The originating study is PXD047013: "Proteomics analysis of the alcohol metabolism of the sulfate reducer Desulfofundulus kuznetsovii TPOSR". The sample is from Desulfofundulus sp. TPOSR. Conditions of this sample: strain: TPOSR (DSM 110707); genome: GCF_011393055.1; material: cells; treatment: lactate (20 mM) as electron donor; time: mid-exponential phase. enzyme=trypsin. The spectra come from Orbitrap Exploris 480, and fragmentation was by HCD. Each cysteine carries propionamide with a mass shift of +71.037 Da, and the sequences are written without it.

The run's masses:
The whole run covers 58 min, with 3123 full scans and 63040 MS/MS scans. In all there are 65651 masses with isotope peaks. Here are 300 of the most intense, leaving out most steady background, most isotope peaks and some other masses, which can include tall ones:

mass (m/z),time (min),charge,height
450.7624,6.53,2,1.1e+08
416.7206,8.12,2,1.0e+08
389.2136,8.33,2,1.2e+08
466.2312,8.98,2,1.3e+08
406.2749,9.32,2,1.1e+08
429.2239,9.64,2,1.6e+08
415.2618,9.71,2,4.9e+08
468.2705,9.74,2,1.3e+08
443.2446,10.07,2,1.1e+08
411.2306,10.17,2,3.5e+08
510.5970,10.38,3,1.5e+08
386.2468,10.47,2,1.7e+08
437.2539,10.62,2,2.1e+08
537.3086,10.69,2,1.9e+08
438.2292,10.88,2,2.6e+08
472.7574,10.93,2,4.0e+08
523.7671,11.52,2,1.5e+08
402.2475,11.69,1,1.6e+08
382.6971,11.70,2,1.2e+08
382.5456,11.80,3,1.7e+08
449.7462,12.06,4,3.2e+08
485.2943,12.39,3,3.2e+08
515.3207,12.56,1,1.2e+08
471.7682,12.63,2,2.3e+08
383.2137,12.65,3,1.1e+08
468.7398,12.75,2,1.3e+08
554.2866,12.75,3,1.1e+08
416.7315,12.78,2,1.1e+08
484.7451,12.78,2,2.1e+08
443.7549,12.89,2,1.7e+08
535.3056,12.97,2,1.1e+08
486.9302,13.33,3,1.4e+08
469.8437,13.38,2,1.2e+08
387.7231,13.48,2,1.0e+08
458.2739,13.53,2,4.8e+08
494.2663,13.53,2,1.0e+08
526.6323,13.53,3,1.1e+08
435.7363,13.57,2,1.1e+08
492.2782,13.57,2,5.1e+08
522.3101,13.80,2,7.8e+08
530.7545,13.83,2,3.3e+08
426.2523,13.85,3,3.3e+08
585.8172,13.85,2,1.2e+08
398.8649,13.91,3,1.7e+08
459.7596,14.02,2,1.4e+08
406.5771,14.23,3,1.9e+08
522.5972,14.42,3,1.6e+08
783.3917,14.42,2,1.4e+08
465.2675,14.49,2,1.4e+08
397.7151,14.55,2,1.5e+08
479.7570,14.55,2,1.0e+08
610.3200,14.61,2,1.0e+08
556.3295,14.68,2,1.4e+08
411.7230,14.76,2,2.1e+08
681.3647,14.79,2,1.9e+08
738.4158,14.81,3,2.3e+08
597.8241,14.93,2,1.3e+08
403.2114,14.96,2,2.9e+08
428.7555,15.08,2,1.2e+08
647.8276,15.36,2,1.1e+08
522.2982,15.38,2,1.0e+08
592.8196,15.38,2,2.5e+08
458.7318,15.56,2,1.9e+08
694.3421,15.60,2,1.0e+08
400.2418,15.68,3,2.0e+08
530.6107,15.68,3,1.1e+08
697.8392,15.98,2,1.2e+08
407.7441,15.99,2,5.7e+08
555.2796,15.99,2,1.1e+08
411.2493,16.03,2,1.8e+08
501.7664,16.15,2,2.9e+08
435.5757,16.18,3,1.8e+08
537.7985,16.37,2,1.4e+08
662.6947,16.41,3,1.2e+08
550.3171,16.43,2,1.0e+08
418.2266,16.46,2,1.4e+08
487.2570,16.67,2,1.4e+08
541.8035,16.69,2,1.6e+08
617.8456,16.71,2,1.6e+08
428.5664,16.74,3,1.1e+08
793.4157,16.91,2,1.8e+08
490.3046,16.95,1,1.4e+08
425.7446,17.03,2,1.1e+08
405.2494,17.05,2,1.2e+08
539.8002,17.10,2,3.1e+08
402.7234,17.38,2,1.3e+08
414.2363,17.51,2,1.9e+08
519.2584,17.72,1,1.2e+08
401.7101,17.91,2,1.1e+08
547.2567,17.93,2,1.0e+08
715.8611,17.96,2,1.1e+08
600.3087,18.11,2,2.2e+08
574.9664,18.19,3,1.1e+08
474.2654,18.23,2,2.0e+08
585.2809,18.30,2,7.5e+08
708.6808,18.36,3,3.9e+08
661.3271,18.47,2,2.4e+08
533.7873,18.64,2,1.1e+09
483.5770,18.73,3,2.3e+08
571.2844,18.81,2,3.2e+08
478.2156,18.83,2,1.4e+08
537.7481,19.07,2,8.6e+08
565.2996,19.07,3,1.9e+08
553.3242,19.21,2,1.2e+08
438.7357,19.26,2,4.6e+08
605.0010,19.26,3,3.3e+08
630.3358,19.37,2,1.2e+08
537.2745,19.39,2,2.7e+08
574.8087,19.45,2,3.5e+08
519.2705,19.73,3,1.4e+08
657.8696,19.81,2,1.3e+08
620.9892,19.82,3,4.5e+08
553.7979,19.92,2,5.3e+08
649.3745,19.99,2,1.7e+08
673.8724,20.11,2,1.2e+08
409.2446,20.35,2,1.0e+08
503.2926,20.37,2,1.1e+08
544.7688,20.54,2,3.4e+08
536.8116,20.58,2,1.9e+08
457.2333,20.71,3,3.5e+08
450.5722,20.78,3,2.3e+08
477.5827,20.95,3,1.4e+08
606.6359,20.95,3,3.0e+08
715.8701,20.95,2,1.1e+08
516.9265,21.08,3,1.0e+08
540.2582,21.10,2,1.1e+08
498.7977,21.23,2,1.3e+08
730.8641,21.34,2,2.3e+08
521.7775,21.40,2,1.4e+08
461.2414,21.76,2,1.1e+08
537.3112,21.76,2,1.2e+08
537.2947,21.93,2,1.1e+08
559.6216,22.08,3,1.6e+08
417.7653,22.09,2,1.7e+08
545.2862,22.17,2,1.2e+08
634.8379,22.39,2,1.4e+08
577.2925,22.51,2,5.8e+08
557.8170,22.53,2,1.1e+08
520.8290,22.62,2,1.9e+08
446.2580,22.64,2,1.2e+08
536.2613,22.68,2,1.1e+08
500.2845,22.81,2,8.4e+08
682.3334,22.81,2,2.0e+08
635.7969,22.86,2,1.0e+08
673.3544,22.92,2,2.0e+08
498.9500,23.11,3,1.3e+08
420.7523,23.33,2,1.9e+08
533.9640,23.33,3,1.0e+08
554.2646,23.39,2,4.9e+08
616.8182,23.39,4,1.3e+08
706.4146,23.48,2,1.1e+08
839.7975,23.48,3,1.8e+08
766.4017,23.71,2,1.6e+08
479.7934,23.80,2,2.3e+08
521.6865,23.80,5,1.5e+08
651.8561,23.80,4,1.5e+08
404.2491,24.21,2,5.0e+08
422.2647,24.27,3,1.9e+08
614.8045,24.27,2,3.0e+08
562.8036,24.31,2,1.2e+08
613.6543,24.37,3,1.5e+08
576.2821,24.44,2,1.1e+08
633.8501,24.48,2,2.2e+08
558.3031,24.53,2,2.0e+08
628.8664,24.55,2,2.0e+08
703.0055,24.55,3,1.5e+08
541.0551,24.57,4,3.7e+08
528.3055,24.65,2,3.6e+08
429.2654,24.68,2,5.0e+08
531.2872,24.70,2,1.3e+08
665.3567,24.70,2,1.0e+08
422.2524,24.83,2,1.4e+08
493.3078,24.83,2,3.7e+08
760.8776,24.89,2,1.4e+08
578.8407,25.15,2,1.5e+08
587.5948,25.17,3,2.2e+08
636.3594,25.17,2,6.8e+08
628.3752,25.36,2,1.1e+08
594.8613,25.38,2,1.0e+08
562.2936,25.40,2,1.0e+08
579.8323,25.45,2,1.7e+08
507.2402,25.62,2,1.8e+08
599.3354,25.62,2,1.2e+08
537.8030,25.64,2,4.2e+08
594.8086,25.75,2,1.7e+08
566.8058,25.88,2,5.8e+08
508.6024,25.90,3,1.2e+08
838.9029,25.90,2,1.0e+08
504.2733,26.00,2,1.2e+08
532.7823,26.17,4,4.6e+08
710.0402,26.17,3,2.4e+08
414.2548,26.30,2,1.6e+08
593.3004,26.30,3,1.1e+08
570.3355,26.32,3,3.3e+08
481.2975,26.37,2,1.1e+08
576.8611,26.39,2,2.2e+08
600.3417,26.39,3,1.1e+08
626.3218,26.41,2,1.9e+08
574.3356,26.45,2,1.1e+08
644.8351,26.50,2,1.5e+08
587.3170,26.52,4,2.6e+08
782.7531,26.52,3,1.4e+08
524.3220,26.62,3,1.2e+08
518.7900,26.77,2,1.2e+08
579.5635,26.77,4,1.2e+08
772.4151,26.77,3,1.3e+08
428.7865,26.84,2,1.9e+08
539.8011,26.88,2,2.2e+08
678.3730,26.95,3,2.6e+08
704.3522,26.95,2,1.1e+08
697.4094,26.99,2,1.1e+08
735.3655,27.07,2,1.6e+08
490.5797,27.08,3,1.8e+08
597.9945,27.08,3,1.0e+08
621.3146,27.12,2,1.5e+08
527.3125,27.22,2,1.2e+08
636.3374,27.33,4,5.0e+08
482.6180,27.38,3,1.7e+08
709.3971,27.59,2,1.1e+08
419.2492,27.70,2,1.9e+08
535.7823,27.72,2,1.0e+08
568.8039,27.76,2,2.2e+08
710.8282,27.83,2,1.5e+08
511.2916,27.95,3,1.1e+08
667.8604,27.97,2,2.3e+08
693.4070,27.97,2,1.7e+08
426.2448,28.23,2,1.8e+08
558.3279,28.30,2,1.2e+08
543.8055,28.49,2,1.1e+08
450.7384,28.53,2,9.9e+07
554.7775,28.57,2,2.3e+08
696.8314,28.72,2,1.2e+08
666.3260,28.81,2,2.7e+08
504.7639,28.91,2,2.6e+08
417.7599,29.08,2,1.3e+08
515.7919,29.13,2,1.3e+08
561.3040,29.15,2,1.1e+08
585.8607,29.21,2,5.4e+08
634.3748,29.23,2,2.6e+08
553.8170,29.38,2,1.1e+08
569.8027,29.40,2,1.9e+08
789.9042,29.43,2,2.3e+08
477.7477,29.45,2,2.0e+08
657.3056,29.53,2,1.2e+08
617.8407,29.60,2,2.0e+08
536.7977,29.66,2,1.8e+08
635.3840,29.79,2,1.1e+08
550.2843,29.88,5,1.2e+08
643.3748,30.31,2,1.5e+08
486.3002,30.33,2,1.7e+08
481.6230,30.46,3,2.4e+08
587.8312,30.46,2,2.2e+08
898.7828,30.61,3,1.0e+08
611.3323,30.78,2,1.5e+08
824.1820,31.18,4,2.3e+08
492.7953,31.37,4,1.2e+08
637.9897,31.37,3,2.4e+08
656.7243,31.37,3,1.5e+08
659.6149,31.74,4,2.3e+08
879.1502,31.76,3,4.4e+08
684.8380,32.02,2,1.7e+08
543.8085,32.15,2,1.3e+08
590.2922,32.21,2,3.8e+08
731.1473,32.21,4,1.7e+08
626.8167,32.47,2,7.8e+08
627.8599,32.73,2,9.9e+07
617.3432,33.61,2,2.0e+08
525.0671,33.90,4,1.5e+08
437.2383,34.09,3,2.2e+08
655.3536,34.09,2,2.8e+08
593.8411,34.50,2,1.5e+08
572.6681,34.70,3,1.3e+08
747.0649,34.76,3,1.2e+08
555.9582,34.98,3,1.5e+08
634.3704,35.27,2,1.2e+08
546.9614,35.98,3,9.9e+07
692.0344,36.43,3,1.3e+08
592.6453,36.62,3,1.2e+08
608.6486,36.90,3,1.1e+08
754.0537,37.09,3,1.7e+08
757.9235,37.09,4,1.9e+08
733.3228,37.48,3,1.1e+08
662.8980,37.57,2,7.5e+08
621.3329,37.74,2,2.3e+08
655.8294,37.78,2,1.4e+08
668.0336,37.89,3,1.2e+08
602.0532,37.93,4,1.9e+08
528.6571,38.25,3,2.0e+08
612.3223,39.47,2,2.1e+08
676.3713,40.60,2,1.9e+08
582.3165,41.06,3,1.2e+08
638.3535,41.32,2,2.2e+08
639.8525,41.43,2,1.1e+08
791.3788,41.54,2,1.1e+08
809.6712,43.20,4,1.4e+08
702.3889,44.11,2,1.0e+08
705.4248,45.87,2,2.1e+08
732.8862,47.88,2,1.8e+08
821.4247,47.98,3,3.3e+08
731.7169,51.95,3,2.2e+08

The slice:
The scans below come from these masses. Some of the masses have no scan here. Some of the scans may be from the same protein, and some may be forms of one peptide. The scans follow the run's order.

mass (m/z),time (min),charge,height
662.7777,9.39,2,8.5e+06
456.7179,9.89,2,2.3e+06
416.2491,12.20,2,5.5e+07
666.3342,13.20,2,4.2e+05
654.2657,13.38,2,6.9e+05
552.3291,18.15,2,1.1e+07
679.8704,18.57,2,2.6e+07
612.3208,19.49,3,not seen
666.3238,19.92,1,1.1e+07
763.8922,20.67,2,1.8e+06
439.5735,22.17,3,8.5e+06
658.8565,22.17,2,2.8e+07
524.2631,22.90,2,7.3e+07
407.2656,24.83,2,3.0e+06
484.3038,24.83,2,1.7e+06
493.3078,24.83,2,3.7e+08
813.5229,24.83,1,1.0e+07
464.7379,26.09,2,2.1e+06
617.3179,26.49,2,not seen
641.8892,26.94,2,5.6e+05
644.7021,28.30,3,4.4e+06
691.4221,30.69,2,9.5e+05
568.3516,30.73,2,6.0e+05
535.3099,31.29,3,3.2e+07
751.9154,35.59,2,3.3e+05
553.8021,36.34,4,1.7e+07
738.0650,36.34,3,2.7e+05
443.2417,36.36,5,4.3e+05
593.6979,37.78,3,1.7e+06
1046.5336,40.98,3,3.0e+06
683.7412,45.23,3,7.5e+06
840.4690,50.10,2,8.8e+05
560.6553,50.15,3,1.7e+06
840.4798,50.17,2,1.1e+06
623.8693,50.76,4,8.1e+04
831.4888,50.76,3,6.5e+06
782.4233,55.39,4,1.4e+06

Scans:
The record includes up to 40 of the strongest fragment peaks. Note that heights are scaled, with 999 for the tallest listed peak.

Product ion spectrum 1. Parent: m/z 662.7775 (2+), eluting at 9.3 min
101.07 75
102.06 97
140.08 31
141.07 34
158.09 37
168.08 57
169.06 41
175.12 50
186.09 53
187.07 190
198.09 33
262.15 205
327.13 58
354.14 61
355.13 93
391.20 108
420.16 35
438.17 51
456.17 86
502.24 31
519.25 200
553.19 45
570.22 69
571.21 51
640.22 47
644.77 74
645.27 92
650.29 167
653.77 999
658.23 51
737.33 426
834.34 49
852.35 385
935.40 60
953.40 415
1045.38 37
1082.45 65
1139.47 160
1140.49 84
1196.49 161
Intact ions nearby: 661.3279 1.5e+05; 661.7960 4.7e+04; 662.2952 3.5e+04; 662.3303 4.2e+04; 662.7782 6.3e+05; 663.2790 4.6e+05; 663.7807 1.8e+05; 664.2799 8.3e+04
Labelled peaks: 175.12 y1, 262.15 y2, 391.20 y3, 519.25 y4, 650.29 y5, 737.33 y6, 852.35 y7, 953.40 y8, 1082.45 y9, 1139.47 y10, 1196.49 y11, 186.09 b2, 834.34 y7-H2O, 935.40 y8-H2O, 168.08 b2-H2O, 169.06 b2-NH3, 354.14 b4-H2O, 355.13 b4-NH3, 456.17 b5-NH3, 570.22 b6-H2O, 571.21 b6-NH3, 658.23 b7-NH3, 1045.38 b10-H2O, 101.07 a1, 158.09 a2, 653.77 precursor-H2O²⁺, 187.07 int(GE), 102.06 imm. E
Best match: QGGETDSMQESR
P(correct): 0.99

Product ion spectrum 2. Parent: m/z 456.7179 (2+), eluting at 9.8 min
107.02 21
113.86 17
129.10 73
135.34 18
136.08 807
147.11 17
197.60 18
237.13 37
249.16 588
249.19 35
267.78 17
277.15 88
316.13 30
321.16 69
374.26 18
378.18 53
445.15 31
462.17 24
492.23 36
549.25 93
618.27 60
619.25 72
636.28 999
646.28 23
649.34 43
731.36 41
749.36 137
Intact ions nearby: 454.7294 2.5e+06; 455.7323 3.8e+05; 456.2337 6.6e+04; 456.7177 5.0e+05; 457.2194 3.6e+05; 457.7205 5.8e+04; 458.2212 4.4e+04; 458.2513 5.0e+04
Labelled peaks: 147.11 y1, 321.16 y2, 378.18 y3, 492.23 y4, 549.25 y5, 636.28 y6, 749.36 y7, 277.15 b2, 129.10 y1-H2O, 618.27 y6-H2O, 619.25 y6-NH3, 731.36 y7-H2O, 249.16 a2, 316.13 int(SGNG), 136.08 imm. Y
Best match: YLSGNGCK
P(correct): 0.99

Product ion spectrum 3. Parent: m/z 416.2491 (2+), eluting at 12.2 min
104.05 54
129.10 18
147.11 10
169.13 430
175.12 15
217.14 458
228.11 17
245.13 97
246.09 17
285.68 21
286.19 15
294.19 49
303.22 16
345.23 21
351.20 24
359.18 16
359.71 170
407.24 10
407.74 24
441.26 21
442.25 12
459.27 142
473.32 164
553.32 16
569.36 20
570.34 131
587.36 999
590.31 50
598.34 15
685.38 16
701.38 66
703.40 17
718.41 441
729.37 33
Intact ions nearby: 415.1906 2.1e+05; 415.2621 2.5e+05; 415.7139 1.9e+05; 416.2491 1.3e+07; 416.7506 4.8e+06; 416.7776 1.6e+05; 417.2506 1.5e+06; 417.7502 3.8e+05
Labelled peaks: 147.11 y1, 303.22 y2, 473.32 y4, 587.36 y5, 294.19 y5²⁺, 718.41 y6, 359.71 y6²⁺, 245.13 b2, 359.18 b3, 685.38 b6, 129.10 y1-H2O, 286.19 y2-NH3, 570.34 y5-NH3, 285.68 y5-NH3²⁺, 701.38 y6-NH3, 351.20 y6-NH3²⁺, 217.14 a2, 407.24 precursor-H2O²⁺, 407.74 precursor-NH3²⁺, 246.09 int(MN), 441.26 int(NGLR), 104.05 imm. M
Best match: LMNGLRK
P(correct): 0.95

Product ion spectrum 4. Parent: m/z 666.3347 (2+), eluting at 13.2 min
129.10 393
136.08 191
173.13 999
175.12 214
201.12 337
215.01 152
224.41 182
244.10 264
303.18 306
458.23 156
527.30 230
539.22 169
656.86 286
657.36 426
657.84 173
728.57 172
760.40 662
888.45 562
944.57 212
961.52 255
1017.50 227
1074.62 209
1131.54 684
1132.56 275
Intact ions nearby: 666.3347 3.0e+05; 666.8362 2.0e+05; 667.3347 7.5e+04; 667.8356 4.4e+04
Labelled peaks: 175.12 y1, 303.18 y3, 760.40 y7, 888.45 y8, 1017.50 y9, 1131.54 y10, 201.12 b2, 173.13 a2, 244.10 int(NE), 458.23 int(TENI)
Best match: TVNEQTENIGAR
P(correct): 0.99

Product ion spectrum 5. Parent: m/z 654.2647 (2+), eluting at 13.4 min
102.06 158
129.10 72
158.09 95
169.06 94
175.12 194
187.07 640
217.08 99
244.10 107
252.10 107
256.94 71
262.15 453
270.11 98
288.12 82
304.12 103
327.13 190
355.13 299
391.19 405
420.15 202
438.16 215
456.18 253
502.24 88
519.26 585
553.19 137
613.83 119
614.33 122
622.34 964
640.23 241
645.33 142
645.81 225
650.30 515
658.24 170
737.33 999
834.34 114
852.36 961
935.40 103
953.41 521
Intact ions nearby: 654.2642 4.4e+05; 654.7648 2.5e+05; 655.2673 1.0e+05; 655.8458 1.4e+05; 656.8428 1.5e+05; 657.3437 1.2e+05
Relative to scan 1, this peptide measures about 17.03 Da lighter. Shared peaks include scan 1's y1, y2, y3, y4, y5, y6, y7 and y8. Moved by the same mass: scan 1's b2 to 169.06.
Labelled peaks: 175.12 y1, 262.15 y2, 391.19 y3, 519.26 y4, 650.30 y5, 737.33 y6, 852.36 y7, 953.41 y8, 169.06 b2, 355.13 b4, 456.18 b5, 658.24 b7, 158.09 y1-NH3, 834.34 y7-H2O, 935.40 y8-H2O, 438.16 b5-H2O, 553.19 b6-H2O, 640.23 b7-H2O, 327.13 a4, 187.07 int(GE), 217.08 int(TD), 244.10 int(GGE), 270.11 int(GET-H2O), 288.12 int(GET), 102.06 imm. E
Best match: [Gln->pyro-Glu]-QGGETDSMQESR
P(correct): 0.99

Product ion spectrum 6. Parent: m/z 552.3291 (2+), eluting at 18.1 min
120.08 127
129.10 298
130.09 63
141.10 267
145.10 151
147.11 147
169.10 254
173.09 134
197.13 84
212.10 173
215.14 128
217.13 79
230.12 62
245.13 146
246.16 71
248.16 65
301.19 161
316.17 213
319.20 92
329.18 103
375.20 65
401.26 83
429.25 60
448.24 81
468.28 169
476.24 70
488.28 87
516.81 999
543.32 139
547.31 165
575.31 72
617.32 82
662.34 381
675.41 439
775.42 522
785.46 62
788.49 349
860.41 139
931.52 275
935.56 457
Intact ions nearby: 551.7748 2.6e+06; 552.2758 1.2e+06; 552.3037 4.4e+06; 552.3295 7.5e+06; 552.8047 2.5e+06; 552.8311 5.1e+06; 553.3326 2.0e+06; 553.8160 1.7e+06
Labelled peaks: 147.11 y1, 248.16 y2, 319.20 y3, 448.24 y4, 547.31 y5, 675.41 y6, 788.49 y7, 935.56 y8, 468.28 y8²⁺, 516.81 y9²⁺, 169.10 b2, 316.17 b3, 429.25 b4, 785.46 b7, 129.10 y1-H2O, 130.09 y1-NH3, 301.19 y3-H2O, 141.10 a2, 401.26 a4, 543.32 precursor-H2O²⁺, 217.13 int(PF-CO), 245.13 int(PF), 120.08 imm. F
Best match: APFIKVEATK
P(correct): 0.99
Further peaks fit a co-eluting peptide: ATGVISVEEAK (2+), giving 173.09 b2, 230.12 b3, 329.18 b4, 476.24 y4, 575.31 y5, 662.34 y6, 775.42 y7, 931.52 y9

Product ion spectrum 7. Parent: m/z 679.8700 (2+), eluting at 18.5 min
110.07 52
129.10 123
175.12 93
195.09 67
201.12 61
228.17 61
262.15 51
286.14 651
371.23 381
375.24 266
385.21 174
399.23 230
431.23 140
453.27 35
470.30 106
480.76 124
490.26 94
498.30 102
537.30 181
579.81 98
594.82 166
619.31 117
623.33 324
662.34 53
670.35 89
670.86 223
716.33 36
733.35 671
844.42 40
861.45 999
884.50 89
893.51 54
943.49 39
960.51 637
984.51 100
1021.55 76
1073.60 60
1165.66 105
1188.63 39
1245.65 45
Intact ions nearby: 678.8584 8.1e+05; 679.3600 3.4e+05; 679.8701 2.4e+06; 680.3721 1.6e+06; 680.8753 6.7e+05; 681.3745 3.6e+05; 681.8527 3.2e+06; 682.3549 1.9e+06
Labelled peaks: 175.12 y1, 262.15 y2, 375.24 y3, 490.26 y4, 619.31 y5, 733.35 y6, 861.45 y7, 431.23 y7²⁺, 960.51 y8, 480.76 y8²⁺, 1073.60 y9, 537.30 y9²⁺, 1188.63 y10, 594.82 y10²⁺, 1245.65 y11, 623.33 y11²⁺, 286.14 b3, 399.23 b4, 498.30 b5, 984.51 b9, 716.33 y6-NH3, 844.42 y7-NH3, 943.49 y8-NH3, 371.23 a4, 470.30 a5, 201.12 int(LS), 228.17 int(VK), 385.21 int(GDIV)
Best match: LGDIVKNEDLSR
P(correct): 0.99

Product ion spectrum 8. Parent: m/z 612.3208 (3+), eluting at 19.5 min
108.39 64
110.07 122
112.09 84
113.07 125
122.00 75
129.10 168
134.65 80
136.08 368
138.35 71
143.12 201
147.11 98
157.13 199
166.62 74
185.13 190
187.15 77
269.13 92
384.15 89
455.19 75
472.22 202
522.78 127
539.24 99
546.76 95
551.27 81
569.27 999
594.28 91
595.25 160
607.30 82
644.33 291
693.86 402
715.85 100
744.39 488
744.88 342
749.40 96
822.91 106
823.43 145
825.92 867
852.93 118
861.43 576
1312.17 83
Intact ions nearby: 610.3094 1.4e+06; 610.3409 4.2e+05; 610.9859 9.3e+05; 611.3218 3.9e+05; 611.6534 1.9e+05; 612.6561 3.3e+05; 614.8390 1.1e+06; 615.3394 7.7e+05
Labelled peaks: 522.78 y9²⁺, 644.33 y11²⁺, 693.86 y12²⁺, 744.39 y13²⁺, 825.92 y14²⁺, 861.43 y15²⁺, 185.13 b2, 852.93 y15-NH3²⁺, 157.13 a2, 112.09 imm. R-NH3, 136.08 imm. Y
Best match: IAYTVNEQTENIGARR
P(correct): 0.90

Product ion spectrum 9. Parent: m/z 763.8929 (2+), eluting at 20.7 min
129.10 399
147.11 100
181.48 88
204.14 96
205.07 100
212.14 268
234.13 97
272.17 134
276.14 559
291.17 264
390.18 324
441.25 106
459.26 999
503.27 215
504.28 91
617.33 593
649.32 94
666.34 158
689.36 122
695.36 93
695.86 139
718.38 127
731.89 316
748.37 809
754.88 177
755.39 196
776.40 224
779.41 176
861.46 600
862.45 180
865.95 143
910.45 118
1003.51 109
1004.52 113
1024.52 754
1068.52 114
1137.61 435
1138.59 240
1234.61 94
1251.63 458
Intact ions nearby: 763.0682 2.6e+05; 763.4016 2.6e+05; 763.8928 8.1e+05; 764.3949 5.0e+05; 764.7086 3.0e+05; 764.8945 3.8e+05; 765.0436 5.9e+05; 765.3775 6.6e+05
Labelled peaks: 147.11 y1, 204.14 y2, 291.17 y3, 459.26 y5, 617.33 y7, 748.37 y8, 861.46 y9, 1024.52 y10, 1137.61 y11, 1251.63 y12, 276.14 b2, 390.18 b3, 503.27 b4, 666.34 b5, 779.41 b6, 910.45 b7, 1068.52 b9, 129.10 y1-H2O, 441.25 y5-H2O, 1234.61 y12-NH3, 212.14 b2-CH4SO, 731.89 precursor-CH4SO²⁺, 754.88 precursor-H2O²⁺, 755.39 precursor-NH3²⁺, 504.28 int(NLYI)
Best match: M[Oxidation]KNLYIMGTPASGK
P(correct): 0.99

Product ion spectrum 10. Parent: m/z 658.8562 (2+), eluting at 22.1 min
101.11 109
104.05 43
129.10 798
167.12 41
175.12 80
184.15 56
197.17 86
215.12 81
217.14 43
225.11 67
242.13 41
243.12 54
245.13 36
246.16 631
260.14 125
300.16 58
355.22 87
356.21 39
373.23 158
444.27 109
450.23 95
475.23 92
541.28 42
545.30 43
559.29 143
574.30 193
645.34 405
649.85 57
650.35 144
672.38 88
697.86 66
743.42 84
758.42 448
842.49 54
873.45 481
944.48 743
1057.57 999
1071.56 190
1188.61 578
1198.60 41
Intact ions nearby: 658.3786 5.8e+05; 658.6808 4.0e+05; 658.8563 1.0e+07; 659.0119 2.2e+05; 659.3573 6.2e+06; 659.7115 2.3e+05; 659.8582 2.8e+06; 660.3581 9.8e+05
Labelled peaks: 175.12 y1, 246.16 y2, 475.23 y4, 574.30 y5, 645.34 y6, 758.42 y7, 873.45 y8, 944.48 y9, 1057.57 y10, 1188.61 y11, 260.14 b2, 373.23 b3, 444.27 b4, 559.29 b5, 672.38 b6, 743.42 b7, 1071.56 b10, 242.13 b2-H2O, 243.12 b2-NH3, 355.22 b3-H2O, 356.21 b3-NH3, 541.28 b5-H2O, 101.11 a1, 649.85 precursor-H2O²⁺, 650.35 precursor-NH3²⁺, 217.14 int(ML-CO), 245.13 int(ML), 300.16 int(LAD), 104.05 imm. M
Best match: KMLADLAVNDAR
P(correct): 0.99

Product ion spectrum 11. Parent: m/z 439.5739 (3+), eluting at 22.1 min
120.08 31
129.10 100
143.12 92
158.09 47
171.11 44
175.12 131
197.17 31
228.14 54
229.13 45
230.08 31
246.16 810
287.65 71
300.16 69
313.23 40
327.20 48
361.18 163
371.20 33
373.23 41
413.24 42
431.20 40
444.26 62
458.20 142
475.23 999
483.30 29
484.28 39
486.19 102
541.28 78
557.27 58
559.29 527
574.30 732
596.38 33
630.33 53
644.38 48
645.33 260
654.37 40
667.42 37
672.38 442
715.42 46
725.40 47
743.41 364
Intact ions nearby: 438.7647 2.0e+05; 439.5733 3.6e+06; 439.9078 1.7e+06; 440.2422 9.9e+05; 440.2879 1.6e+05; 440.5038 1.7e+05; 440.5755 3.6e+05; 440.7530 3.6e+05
The same neutral mass as scan 10, at another charge and at about the same time. Recurring here: scan 10's b5, b6, b7, y1, y2, y4, y5 and y6.
Labelled peaks: 175.12 y1, 246.16 y2, 361.18 y3, 475.23 y4, 574.30 y5, 287.65 y5²⁺, 645.33 y6, 373.23 b3, 444.26 b4, 559.29 b5, 672.38 b6, 743.41 b7, 158.09 y1-NH3, 229.13 y2-NH3, 458.20 y4-NH3, 557.27 y5-NH3, 371.20 y7-NH3²⁺, 541.28 b5-H2O, 654.37 b6-H2O, 725.40 b7-H2O, 644.38 a6, 715.42 a7, 143.12 int(AV-CO), 171.11 int(AV), 230.08 int(ND), 300.16 int(LAD), 413.24 int(LADL), 431.20 int(MLAD)
Best match: KMLADLAVNDAR
P(correct): 0.99

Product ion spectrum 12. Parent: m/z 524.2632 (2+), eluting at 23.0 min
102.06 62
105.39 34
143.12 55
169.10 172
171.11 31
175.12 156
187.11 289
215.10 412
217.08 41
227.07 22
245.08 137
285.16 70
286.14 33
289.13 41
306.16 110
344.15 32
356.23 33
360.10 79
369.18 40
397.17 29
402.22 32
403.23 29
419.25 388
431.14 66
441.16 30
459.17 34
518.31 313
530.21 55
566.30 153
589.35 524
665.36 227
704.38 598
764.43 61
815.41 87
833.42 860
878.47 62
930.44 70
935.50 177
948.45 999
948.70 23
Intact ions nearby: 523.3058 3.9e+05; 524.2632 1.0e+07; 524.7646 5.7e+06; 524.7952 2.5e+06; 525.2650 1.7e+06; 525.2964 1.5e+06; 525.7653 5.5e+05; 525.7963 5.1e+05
Labelled peaks: no ion series assigned
Best match: unknown

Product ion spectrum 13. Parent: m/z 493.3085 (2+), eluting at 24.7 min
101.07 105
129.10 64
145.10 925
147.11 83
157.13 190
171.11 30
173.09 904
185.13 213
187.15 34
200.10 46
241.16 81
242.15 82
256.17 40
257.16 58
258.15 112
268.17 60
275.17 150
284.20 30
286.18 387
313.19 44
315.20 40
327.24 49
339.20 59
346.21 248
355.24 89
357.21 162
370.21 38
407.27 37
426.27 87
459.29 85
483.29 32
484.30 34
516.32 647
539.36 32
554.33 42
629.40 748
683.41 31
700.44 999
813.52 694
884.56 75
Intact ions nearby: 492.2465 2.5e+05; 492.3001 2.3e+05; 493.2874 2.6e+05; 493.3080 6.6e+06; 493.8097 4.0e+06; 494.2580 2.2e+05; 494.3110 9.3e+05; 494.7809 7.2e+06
Labelled peaks: 147.11 y1, 275.17 y2, 346.21 y3, 459.29 y4, 516.32 y5, 629.40 y6, 315.20 y6²⁺, 700.44 y7, 813.52 y8, 407.27 y8²⁺, 884.56 y9, 173.09 b2, 286.18 b3, 357.21 b4, 129.10 y1-H2O, 257.16 y2-H2O, 258.15 y2-NH3, 683.41 y7-NH3, 268.17 b3-H2O, 339.20 b4-H2O, 145.10 a2, 484.30 precursor-H2O²⁺, 157.13 int(AL-CO), 171.11 int(LG), 185.13 int(AL), 200.10 int(AQ), 242.15 int(ALG), 256.17 int(ALA), 284.20 int(LGL), 313.19 int(LAQ), 355.24 int(LALG), 370.21 int(GLAQ), 101.07 imm. Q
Best match: TALALGLAQK
P(correct): 0.99

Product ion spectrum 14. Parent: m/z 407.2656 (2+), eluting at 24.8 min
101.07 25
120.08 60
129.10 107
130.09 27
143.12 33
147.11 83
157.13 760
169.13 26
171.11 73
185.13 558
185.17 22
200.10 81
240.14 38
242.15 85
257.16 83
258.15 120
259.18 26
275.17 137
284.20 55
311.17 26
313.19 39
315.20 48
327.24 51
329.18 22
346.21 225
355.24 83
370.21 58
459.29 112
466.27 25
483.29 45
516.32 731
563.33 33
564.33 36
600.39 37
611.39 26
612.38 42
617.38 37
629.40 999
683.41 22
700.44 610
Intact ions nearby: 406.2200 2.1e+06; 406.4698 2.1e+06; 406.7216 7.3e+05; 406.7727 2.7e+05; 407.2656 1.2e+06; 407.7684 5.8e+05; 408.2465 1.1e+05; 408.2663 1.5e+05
Relative to scan 13, this peptide measures about 172.09 Da lighter. The two peak together, so the shorter may have broken off the longer in the ion source. The peaks in common include scan 13's y1, y2, y3, y4, y5, y6, y6²⁺ and y7. Shifted by that mass: scan 13's b4 to 185.13 (b2 here).
Labelled peaks: 147.11 y1, 275.17 y2, 346.21 y3, 459.29 y4, 516.32 y5, 629.40 y6, 315.20 y6²⁺, 700.44 y7, 185.13 b2, 355.24 b4, 129.10 y1-H2O, 130.09 y1-NH3, 257.16 y2-H2O, 258.15 y2-NH3, 329.18 y3-NH3, 612.38 y6-NH3, 683.41 y7-NH3, 157.13 a2, 327.24 a4, 143.12 int(LG-CO), 171.11 int(LG), 200.10 int(AQ), 242.15 int(ALG), 284.20 int(LGL), 313.19 int(LAQ), 370.21 int(GLAQ), 101.07 imm. Q
Best match: LALGLAQK
P(correct): 0.99

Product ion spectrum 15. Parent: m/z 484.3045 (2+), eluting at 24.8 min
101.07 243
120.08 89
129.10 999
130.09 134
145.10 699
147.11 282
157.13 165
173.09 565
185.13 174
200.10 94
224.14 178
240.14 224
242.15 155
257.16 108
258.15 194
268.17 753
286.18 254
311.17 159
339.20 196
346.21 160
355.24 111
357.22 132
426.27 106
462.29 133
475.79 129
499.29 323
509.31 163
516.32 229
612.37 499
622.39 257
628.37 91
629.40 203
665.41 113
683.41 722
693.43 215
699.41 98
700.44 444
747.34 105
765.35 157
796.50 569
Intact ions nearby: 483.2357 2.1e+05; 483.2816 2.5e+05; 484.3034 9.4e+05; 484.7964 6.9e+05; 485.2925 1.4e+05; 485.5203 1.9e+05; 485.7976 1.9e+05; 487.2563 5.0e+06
Labelled peaks: no ion series assigned
Best match: unidentified

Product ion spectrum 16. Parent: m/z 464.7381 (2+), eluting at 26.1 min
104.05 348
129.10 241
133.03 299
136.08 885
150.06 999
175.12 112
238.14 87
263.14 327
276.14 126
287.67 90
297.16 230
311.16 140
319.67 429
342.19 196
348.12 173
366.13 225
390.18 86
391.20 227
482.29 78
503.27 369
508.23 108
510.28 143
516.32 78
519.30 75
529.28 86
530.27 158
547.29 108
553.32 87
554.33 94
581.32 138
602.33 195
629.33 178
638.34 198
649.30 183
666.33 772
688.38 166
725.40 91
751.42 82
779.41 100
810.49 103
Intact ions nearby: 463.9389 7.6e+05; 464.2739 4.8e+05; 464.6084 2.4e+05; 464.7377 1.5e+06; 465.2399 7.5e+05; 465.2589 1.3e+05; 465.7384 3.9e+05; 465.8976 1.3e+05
Against scan 9, this peptide measures about 598.31 Da lighter. The peaks in common include scan 9's b2, b3, b4, b5 and b6. Moved by the same mass: scan 9's y8 to 150.06 (y1 here).
Labelled peaks: 150.06 y1, 263.14 y2, 276.14 b2, 390.18 b3, 503.27 b4, 666.33 b5, 779.41 b6, 602.33 b5-CH4SO, 649.30 b5-NH3, 638.34 a5, 751.42 a6, 391.20 int(NLY), 519.30 int(KNLY), 104.05 imm. M, 136.08 imm. Y
Best match: M[Oxidation]KNLYIM
P(correct): 0.98

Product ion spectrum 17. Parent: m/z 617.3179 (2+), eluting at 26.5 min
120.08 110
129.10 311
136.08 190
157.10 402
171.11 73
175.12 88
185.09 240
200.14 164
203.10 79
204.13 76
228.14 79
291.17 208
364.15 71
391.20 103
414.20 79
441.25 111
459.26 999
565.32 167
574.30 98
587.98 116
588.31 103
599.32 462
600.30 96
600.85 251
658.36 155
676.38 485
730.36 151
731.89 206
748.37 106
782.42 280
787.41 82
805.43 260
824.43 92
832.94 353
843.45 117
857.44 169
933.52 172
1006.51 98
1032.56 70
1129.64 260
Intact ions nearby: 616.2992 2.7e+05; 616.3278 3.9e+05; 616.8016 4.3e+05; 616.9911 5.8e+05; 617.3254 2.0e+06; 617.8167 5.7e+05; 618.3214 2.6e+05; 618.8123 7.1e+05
Compared with scan 9, the neutral mass is about 293.15 Da lighter. Shared peaks include scan 9's y2, y3 and y5.
Labelled peaks: 204.13 y2, 291.17 y3, 459.26 y5, 599.32 y7, 730.36 y8, 843.45 y9, 1006.51 y10, 228.14 b2, 391.20 b3, 129.10 y1-H2O, 441.25 y5-H2O, 200.14 a2, 136.08 imm. Y
Best match: NLYIMGT[Dehydrated]PASGK
P(correct): 0.85

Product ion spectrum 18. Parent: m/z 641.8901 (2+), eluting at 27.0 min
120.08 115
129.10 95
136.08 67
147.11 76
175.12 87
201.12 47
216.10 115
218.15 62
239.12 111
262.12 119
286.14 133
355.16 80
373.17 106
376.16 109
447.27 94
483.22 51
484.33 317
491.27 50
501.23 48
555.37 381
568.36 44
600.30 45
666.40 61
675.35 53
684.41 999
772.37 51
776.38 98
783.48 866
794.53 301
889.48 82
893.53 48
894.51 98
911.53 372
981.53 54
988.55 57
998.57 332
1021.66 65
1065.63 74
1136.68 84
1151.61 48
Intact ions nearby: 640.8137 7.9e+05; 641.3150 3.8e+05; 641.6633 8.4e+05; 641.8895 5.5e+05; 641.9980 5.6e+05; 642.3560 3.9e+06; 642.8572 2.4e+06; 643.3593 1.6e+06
Labelled peaks: 147.11 y1, 218.15 y2, 794.53 y7, 1021.66 y9, 568.36 y10²⁺, 262.12 b2, 376.16 b3, 1065.63 b9, 1136.68 b10, 129.10 y1-H2O, 201.12 y2-NH3, 120.08 imm. F
Best match: FNNIPRPLLAK
P(correct): 0.99

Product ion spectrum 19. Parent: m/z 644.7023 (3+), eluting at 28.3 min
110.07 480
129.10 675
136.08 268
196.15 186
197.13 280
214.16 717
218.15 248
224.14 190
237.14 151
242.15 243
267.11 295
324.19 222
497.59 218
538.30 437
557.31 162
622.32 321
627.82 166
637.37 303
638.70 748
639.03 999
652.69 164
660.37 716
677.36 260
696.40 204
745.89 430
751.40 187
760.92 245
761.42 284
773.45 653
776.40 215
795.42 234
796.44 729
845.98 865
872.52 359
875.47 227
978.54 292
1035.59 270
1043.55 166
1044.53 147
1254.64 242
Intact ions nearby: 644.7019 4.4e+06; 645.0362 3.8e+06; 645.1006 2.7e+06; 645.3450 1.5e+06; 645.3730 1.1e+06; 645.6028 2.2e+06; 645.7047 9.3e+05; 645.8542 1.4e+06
Labelled peaks: 218.15 y2, 660.37 y6, 773.45 y7, 872.52 y8, 1035.59 y9, 696.40 y12²⁺, 760.92 y13²⁺, 796.44 y14²⁺, 845.98 y15²⁺, 242.15 b2, 129.10 y1-H2O, 224.14 b2-H2O, 324.19 b3-NH3, 751.40 b7-H2O, 1043.55 b9-NH3, 214.16 a2, 638.70 precursor-H2O³⁺, 639.03 precursor-NH3³⁺, 136.08 imm. Y, 761.42 y13²⁺ iso1
Best match: QIVAELDKYVIGQKEAK
P(correct): 0.99

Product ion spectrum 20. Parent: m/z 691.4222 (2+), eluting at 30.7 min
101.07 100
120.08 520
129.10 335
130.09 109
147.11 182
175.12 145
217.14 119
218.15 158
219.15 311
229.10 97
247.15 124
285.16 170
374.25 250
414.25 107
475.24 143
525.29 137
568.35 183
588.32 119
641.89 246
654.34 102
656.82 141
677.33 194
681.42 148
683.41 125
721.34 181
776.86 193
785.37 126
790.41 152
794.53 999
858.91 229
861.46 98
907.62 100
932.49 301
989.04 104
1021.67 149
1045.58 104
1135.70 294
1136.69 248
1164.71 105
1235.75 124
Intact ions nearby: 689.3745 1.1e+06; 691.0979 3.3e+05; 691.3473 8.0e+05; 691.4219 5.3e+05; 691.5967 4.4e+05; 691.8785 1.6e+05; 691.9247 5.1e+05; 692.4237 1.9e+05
Against scan 18, this peptide measures about 99.06 Da heavier. Shared peaks include that scan's y1, y2, y7, y9 and y10²⁺. Shifted by that mass: that scan's b3 to 475.24 (b4 here), b9 to 1164.71 (b10 here), b10 to 1235.75 (b11 here).
Labelled peaks: 147.11 y1, 218.15 y2, 794.53 y7, 907.62 y8, 1021.67 y9, 1135.70 y10, 568.35 y10²⁺, 641.89 y11²⁺, 247.15 b2, 475.24 b4, 588.32 b5, 1164.71 b10, 1235.75 b11, 129.10 y1-H2O, 130.09 y1-NH3, 219.15 a2, 229.10 int(NN), 120.08 imm. F
Best match: VFNNIPRPLLAK
P(correct): 0.99

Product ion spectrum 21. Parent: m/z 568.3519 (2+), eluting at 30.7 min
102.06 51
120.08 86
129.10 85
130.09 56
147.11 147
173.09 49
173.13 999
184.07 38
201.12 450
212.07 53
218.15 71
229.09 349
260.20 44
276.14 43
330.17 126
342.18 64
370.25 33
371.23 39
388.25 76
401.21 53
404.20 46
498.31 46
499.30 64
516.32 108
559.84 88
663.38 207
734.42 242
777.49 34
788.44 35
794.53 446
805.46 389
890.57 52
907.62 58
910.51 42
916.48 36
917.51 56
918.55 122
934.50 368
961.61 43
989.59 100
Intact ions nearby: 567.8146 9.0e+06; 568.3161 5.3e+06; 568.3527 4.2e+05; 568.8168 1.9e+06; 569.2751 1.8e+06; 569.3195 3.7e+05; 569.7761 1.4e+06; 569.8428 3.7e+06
Against scan 18, this peptide measures about 147.08 Da lighter. Recurring here: scan 18's y1, y2 and y7. Shifted by that mass: scan 18's b3 to 229.09 (b2 here), b9 to 918.55 (b8 here), b10 to 989.59 (b9 here).
Labelled peaks: 147.11 y1, 218.15 y2, 794.53 y7, 907.62 y8, 229.09 b2, 342.18 b3, 805.46 b7, 918.55 b8, 989.59 b9, 129.10 y1-H2O, 130.09 y1-NH3, 201.12 y2-NH3, 777.49 y7-NH3, 890.57 y8-NH3, 212.07 b2-NH3, 788.44 b7-NH3, 559.84 precursor-NH3²⁺
Best match: NNIPRPLLAK
P(correct): 0.99

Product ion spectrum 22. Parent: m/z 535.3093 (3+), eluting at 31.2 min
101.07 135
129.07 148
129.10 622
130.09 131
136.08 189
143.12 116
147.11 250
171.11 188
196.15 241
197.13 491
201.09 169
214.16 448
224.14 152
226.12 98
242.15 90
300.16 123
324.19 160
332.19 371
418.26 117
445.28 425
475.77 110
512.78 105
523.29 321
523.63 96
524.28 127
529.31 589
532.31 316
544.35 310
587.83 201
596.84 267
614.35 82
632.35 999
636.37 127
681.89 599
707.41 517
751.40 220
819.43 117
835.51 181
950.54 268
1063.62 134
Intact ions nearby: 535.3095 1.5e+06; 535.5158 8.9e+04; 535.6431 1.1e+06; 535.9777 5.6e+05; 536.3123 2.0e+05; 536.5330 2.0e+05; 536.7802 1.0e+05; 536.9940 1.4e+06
Against scan 19, the neutral mass is about 328.18 Da lighter. Shared peaks include that scan's b2. Shifted by that mass, divided by the ion's charge: that scan's y6 to 332.19 (y3 here), y7 to 445.28 (y4 here), y8 to 544.35 (y5 here), y9 to 707.41 (y6 here), y12²⁺ to 532.31 (y9²⁺ here).
Labelled peaks: 147.11 y1, 332.19 y3, 445.28 y4, 544.35 y5, 707.41 y6, 835.51 y7, 418.26 y7²⁺, 950.54 y8, 475.77 y8²⁺, 1063.62 y9, 532.31 y9²⁺, 596.84 y10²⁺, 632.35 y11²⁺, 681.89 y12²⁺, 242.15 b2, 129.10 y1-H2O, 130.09 y1-NH3, 587.83 y10-H2O²⁺, 224.14 b2-H2O, 324.19 b3-NH3, 523.29 b5-H2O, 636.37 b6-H2O, 751.40 b7-H2O, 101.07 a1, 214.16 a2, 529.31 precursor-H2O³⁺, 143.12 int(VA-CO), 171.11 int(VA), 201.09 int(AE), 300.16 int(VAE), 136.08 imm. Y
Best match: QIVAELDKYVIGQK
P(correct): 0.99

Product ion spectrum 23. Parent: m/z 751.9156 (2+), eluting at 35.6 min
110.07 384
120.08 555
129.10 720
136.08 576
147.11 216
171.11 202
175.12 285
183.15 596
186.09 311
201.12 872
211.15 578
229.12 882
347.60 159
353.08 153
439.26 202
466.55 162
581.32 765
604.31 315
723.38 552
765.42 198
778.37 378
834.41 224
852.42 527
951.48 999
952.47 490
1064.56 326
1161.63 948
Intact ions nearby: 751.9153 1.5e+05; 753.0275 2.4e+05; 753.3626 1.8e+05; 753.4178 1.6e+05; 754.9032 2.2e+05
Labelled peaks: 147.11 y1, 723.38 y7, 852.42 y8, 951.48 y9, 1064.56 y10, 1161.63 y11, 581.32 y11²⁺, 229.12 b2, 439.26 b4, 129.10 y1-H2O, 834.41 y8-H2O, 201.12 a2, 183.15 int(LP-CO), 211.15 int(LP)
Best match: DILPIVEGSTVMTK
P(correct): 0.99

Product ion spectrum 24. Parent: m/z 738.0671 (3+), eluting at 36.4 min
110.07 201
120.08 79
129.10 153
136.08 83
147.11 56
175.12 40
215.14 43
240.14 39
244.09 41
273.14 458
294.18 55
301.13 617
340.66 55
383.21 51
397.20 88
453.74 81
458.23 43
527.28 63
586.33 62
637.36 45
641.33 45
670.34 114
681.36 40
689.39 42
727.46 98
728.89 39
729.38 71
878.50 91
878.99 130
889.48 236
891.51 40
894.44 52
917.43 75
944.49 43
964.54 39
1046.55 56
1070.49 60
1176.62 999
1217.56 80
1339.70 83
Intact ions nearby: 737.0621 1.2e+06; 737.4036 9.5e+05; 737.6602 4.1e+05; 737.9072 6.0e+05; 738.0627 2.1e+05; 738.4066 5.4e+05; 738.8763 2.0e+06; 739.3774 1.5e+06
Labelled peaks: 175.12 y1, 689.39 y6, 1046.55 y9, 340.66 b6²⁺, 397.20 b7²⁺, 453.74 b8²⁺, 527.28 b9²⁺, 641.33 b11²⁺, 110.07 imm. H, 120.08 imm. F
Best match: RAEEHGIIFLDEIDKIASR
P(correct): 0.90
Further peaks fit a co-eluting peptide: HYPDDVLTEFIK (2+), giving 147.11 y1, 301.13 b2, 637.36 y5, 964.54 y8, 1070.49 b9, 1176.62 y10, 1217.56 b10

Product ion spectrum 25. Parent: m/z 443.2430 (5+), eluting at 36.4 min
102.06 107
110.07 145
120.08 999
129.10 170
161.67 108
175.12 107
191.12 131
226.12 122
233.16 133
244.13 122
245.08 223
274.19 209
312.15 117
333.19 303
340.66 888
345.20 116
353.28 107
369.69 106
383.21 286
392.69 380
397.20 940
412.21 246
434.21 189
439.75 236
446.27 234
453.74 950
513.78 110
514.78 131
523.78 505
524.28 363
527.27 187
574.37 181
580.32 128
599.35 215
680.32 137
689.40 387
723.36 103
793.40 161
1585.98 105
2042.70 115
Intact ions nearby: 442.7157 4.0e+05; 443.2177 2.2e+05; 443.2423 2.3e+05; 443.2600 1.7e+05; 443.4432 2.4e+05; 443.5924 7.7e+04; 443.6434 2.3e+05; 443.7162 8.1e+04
Same neutral mass as scan 24, in a different charge state and at about the same time. Recurring here: scan 24's b6²⁺, b7²⁺, b8²⁺, b9²⁺, y1 and y6.
Labelled peaks: 175.12 y1, 333.19 y3, 446.27 y4, 574.37 y5, 689.40 y6, 345.20 y6²⁺, 523.78 y9²⁺, 580.32 y10²⁺, 312.15 b5²⁺, 680.32 b6, 340.66 b6²⁺, 793.40 b7, 397.20 b7²⁺, 453.74 b8²⁺, 527.27 b9²⁺, 514.78 y9-H2O²⁺, 244.13 int(DK), 245.08 int(DE), 102.06 imm. E, 110.07 imm. H, 120.08 imm. F
Best match: RAEEHGIIFLDEIDKIASR
P(correct): 0.99

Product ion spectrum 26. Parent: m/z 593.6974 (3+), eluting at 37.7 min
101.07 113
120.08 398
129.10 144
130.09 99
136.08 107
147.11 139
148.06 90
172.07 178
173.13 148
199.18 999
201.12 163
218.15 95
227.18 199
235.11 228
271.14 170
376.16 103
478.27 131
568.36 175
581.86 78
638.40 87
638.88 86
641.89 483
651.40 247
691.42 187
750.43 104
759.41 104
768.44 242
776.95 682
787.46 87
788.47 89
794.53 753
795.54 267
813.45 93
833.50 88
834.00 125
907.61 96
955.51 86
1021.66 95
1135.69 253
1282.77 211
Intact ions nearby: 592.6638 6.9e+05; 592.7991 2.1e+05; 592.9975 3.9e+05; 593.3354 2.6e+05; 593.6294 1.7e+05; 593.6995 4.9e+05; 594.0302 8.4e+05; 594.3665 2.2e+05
Against scan 20, this peptide measures about 397.24 Da heavier. Recurring here: scan 20's y1, y2, y7, y8, y9, y10, y10²⁺ and y11²⁺.
Labelled peaks: 147.11 y1, 218.15 y2, 794.53 y7, 907.61 y8, 1021.66 y9, 1135.69 y10, 568.36 y10²⁺, 1282.77 y11, 641.89 y11²⁺, 691.42 y12²⁺, 776.95 y14²⁺, 833.50 y15²⁺, 227.18 b2, 129.10 y1-H2O, 130.09 y1-NH3, 201.12 y2-NH3, 768.44 y14-NH3²⁺, 199.18 a2, 172.07 int(GN), 271.14 int(GNV), 376.16 int(FNN), 120.08 imm. F, 834.00 y15²⁺ iso1
Best match: LLGNVFNNIPRPLLAK
P(correct): 0.99

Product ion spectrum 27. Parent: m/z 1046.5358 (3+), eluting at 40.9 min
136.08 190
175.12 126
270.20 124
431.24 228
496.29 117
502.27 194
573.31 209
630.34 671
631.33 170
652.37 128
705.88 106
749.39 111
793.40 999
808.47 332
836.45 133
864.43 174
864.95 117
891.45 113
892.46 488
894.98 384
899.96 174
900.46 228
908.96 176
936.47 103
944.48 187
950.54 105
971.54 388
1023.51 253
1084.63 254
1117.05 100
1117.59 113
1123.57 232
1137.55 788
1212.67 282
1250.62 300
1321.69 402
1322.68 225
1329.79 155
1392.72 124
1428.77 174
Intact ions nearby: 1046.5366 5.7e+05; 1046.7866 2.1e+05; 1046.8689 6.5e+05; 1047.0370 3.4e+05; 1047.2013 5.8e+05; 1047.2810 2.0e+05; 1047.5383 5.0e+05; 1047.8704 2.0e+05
Labelled peaks: no ion series assigned
Best match: none found

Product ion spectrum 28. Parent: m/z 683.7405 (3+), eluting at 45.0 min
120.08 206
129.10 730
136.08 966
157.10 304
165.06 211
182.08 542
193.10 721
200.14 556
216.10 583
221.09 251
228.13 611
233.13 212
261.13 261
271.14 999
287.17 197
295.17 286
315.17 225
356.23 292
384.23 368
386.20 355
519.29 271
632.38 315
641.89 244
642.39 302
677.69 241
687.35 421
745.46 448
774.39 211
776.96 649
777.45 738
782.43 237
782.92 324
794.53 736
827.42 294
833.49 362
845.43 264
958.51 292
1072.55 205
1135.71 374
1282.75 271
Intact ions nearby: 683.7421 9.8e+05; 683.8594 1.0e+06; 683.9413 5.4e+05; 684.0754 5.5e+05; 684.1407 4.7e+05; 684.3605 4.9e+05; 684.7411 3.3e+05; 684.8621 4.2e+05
Compared with scan 26, this peptide measures about 270.13 Da heavier. The peaks in common include scan 26's y7, y10, y11²⁺, y14²⁺ and y15²⁺.
Labelled peaks: 794.53 y7, 1135.71 y10, 641.89 y11²⁺, 776.96 y14²⁺, 833.49 y15²⁺, 157.10 b2, 271.14 b3, 384.23 b4, 200.14 y2-H2O, 129.10 a2, 356.23 a4, 120.08 imm. F, 642.39 y11²⁺ iso1, 777.45 y14²⁺ iso1
Best match: GVNLLGNVFNNIPRPLLAK
P(correct): 0.90

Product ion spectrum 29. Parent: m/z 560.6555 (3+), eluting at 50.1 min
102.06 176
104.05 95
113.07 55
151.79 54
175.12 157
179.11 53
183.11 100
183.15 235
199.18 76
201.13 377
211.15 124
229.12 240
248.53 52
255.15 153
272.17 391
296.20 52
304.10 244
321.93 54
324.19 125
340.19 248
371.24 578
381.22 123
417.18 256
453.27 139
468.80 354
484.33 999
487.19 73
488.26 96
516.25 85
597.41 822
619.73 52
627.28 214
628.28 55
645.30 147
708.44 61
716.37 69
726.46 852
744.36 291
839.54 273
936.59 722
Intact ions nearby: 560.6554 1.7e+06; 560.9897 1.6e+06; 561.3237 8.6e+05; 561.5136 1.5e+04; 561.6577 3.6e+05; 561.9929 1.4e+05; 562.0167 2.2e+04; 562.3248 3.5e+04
Labelled peaks: 175.12 y1, 272.17 y2, 371.24 y3, 484.33 y4, 597.41 y5, 726.46 y6, 839.54 y7, 936.59 y8, 468.80 y8²⁺, 229.12 b2, 645.30 b6, 744.36 b7, 255.15 y2-NH3, 708.44 y6-H2O, 324.19 b3-H2O, 381.22 b4-H2O, 627.28 b6-H2O, 102.06 a1, 201.13 a2, 183.15 int(PL-CO), 211.15 int(PL), 304.10 int(GMD), 340.19 int(PLE), 417.18 int(LGMD), 104.05 imm. M
Best match: EVLGMDVPLELIVPR
P(correct): 0.99

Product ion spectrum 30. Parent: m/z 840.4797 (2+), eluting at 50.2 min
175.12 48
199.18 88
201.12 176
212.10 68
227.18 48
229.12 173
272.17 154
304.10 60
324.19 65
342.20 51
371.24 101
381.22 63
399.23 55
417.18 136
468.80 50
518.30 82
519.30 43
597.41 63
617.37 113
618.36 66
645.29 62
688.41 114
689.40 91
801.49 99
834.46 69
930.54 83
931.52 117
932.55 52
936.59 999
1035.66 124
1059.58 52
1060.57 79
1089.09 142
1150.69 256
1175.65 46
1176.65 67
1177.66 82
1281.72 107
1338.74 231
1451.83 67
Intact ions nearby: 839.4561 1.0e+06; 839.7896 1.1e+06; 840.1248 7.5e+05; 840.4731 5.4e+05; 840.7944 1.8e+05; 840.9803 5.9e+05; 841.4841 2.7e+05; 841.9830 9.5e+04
Same neutral mass as scan 29, at another charge and at about the same time. The peaks in common include scan 29's b2, b6, y1, y2, y3, y5, y8 and y8²⁺.
Labelled peaks: 175.12 y1, 272.17 y2, 371.24 y3, 597.41 y5, 936.59 y8, 468.80 y8²⁺, 1035.66 y9, 1150.69 y10, 1281.72 y11, 1338.74 y12, 1451.83 y13, 229.12 b2, 342.20 b3, 399.23 b4, 645.29 b6, 324.19 b3-H2O, 381.22 b4-H2O, 201.12 a2, 304.10 int(GMD), 417.18 int(LGMD)
Best match: EVLGMDVPLELIVPR
P(correct): 0.99
Further peaks fit a co-eluting peptide: LLDPPLHEFLPNAEELAVEITR (3+), giving 227.18 b2, 518.30 y4, 801.49 y7, 1059.58 y9, 1175.65 b10

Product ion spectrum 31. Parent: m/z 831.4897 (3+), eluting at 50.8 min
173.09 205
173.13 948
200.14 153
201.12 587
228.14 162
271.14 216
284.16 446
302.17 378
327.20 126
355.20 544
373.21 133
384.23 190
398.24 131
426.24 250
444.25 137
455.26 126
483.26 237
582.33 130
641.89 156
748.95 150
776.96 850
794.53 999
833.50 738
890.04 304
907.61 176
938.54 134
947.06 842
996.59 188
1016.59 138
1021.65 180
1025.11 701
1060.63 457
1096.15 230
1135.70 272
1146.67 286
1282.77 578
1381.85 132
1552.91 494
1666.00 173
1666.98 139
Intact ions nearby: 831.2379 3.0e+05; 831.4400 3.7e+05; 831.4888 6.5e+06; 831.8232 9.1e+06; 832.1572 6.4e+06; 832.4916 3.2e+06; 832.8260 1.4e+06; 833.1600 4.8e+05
Relative to scan 28, the neutral mass is about 443.25 Da heavier. Shared peaks include scan 28's y7, y10, y11²⁺, y14²⁺ and y15²⁺.
Labelled peaks: 794.53 y7, 907.61 y8, 1021.65 y9, 1135.70 y10, 1282.77 y11, 641.89 y11²⁺, 1381.85 y12, 1552.91 y14, 776.96 y14²⁺, 1666.00 y15, 833.50 y15²⁺, 890.04 y16²⁺, 947.06 y17²⁺, 996.59 y18²⁺, 1025.11 y19²⁺, 1060.63 y20²⁺, 1096.15 y21²⁺, 1146.67 y22²⁺, 201.12 b2, 302.17 b3, 373.21 b4, 444.25 b5, 200.14 y2-H2O, 938.54 y17-NH3²⁺, 1016.59 y19-NH3²⁺, 284.16 b3-H2O, 355.20 b4-H2O, 426.24 b5-H2O, 483.26 b6-H2O, 582.33 b7-H2O, 173.13 a2, 173.09 int(TA), 228.14 int(NL), 271.14 int(GVN), 327.20 int(VNL), 384.23 int(GVNL), 398.24 int(NLLG)
Best match: SLTAAGVNLLGNVFNNIPRPLLAK
P(correct): 0.99

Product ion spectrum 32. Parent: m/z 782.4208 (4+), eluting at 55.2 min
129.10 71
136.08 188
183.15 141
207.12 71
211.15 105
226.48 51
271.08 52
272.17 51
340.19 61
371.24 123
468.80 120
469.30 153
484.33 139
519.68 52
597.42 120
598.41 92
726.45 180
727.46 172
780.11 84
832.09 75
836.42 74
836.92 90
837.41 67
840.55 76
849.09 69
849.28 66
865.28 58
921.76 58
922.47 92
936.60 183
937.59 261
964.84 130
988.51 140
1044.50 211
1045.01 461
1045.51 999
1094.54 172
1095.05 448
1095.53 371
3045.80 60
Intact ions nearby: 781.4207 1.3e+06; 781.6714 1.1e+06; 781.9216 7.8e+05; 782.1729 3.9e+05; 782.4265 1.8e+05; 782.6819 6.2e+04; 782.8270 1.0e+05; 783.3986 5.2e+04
Labelled peaks: 272.17 y2, 371.24 y3, 484.33 y4, 597.42 y5, 726.45 y6, 936.60 y8, 468.80 y8²⁺, 1045.01 b19²⁺, 1094.54 b20²⁺, 469.30 y8²⁺ iso1, 937.59 y8 iso1, 1045.51 b19²⁺ iso1, 1095.05 b20²⁺ iso1
Best match: GAERVDDDAVLMREVLGM[Oxidation]DVPLELIVPR picked at isotope +3
P(correct): 0.35
Other contenders: GAERVDDDAVLM[Oxidation]REVLGMDVPLELIVPR picked at isotope +3, 0.25
Too few site-determining ions to place the modification firmly.

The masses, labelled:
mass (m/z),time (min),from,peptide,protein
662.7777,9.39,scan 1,QGGETDSMQESR,hslU
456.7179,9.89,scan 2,YLSGNGCK,DRTGG domain-containing protein (A0A1M6EMC6)
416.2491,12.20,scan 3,LMNGLRK,rplT
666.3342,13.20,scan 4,TVNEQTENIGAR,hslU
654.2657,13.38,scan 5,[Gln->pyro-Glu]-QGGETDSMQESR,hslU
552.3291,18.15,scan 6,APFIKVEATK,hslU
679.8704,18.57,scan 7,LGDIVKNEDLSR,hslU
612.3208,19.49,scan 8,IAYTVNEQTENIGARR,hslU
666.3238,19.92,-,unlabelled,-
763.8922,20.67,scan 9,M[Oxidation]KNLYIMGTPASGK,DRTGG domain-containing protein (A0A1M6EMC6)
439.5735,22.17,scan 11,KMLADLAVNDAR,rplT
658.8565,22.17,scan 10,KMLADLAVNDAR,rplT
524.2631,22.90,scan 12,unlabelled,-
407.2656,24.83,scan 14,LALGLAQK,DRTGG domain-containing protein (A0A1M6EMC6)
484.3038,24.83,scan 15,unlabelled,-
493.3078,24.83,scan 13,TALALGLAQK,DRTGG domain-containing protein (A0A1M6EMC6)
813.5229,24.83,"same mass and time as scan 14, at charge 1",LALGLAQK,DRTGG domain-containing protein (A0A1M6EMC6)
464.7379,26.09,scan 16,M[Oxidation]KNLYIM,DRTGG domain-containing protein (A0A1M6EMC6)
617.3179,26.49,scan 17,NLYIMGT[Dehydrated]PASGK,DRTGG domain-containing protein (A0A1M6EMC6)
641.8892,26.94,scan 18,FNNIPRPLLAK,DRTGG domain-containing protein (A0A1M6EMC6)
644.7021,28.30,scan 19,QIVAELDKYVIGQKEAK,hslU
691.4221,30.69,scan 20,VFNNIPRPLLAK,DRTGG domain-containing protein (A0A1M6EMC6)
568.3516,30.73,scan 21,NNIPRPLLAK,DRTGG domain-containing protein (A0A1M6EMC6)
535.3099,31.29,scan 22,QIVAELDKYVIGQK,hslU
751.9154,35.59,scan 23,DILPIVEGSTVMTK,hslU
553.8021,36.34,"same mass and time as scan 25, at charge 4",RAEEHGIIFLDEIDKIASR,hslU
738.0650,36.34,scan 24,RAEEHGIIFLDEIDKIASR,hslU
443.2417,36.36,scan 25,RAEEHGIIFLDEIDKIASR,hslU
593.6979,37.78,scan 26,LLGNVFNNIPRPLLAK,DRTGG domain-containing protein (A0A1M6EMC6)
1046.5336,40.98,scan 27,unlabelled,-
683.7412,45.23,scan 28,GVNLLGNVFNNIPRPLLAK,DRTGG domain-containing protein (A0A1M6EMC6)
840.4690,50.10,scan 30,EVLGMDVPLELIVPR,DRTGG domain-containing protein (A0A1M6EMC6)
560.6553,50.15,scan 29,EVLGMDVPLELIVPR,DRTGG domain-containing protein (A0A1M6EMC6)
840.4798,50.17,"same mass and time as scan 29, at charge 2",EVLGMDVPLELIVPR,DRTGG domain-containing protein (A0A1M6EMC6)
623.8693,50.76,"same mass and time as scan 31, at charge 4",SLTAAGVNLLGNVFNNIPRPLLAK,DRTGG domain-containing protein (A0A1M6EMC6)
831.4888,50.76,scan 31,SLTAAGVNLLGNVFNNIPRPLLAK,DRTGG domain-containing protein (A0A1M6EMC6)
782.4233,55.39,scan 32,GAERVDDDAVLMREVLGM[Oxidation]DVPLELIVPR picked at isotope +3 (only a guess),"DRTGG domain-containing protein (A0A1M6EMC6), if the peptide is right"

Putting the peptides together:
- Scans 1, 4, 5, 6, 7, 8, 19, 22, 23, 24 and 25: 9 peptides of ATP-dependent protease ATPase subunit HslU (hslU, A0A1M6EY39, Desulfofundulus thermosubterraneus). These scans cover residues 8-24, 76-85, 162-173, 272-290, 306-319, 405-420 and 455-466 of its 469 residues.
- Scans 2, 9, 13, 14, 16, 17, 18, 20, 21, 26, 28, 29, 30 and 31: 13 peptides of DRTGG domain-containing protein (SAMN02745219_01242, A0A1M6EMC6, Desulfofundulus thermosubterraneus). These scans cover residues 1-24, 57-71, 77-84 and 154-177 of its 349 residues. Scan 32 may belong here too.
- Scans 3, 10 and 11: 2 peptides of Large ribosomal subunit protein bL20 (rplT, A0A1M6F744, Desulfofundulus thermosubterraneus). These scans cover residues 79-85 and 93-104 of its 119 residues.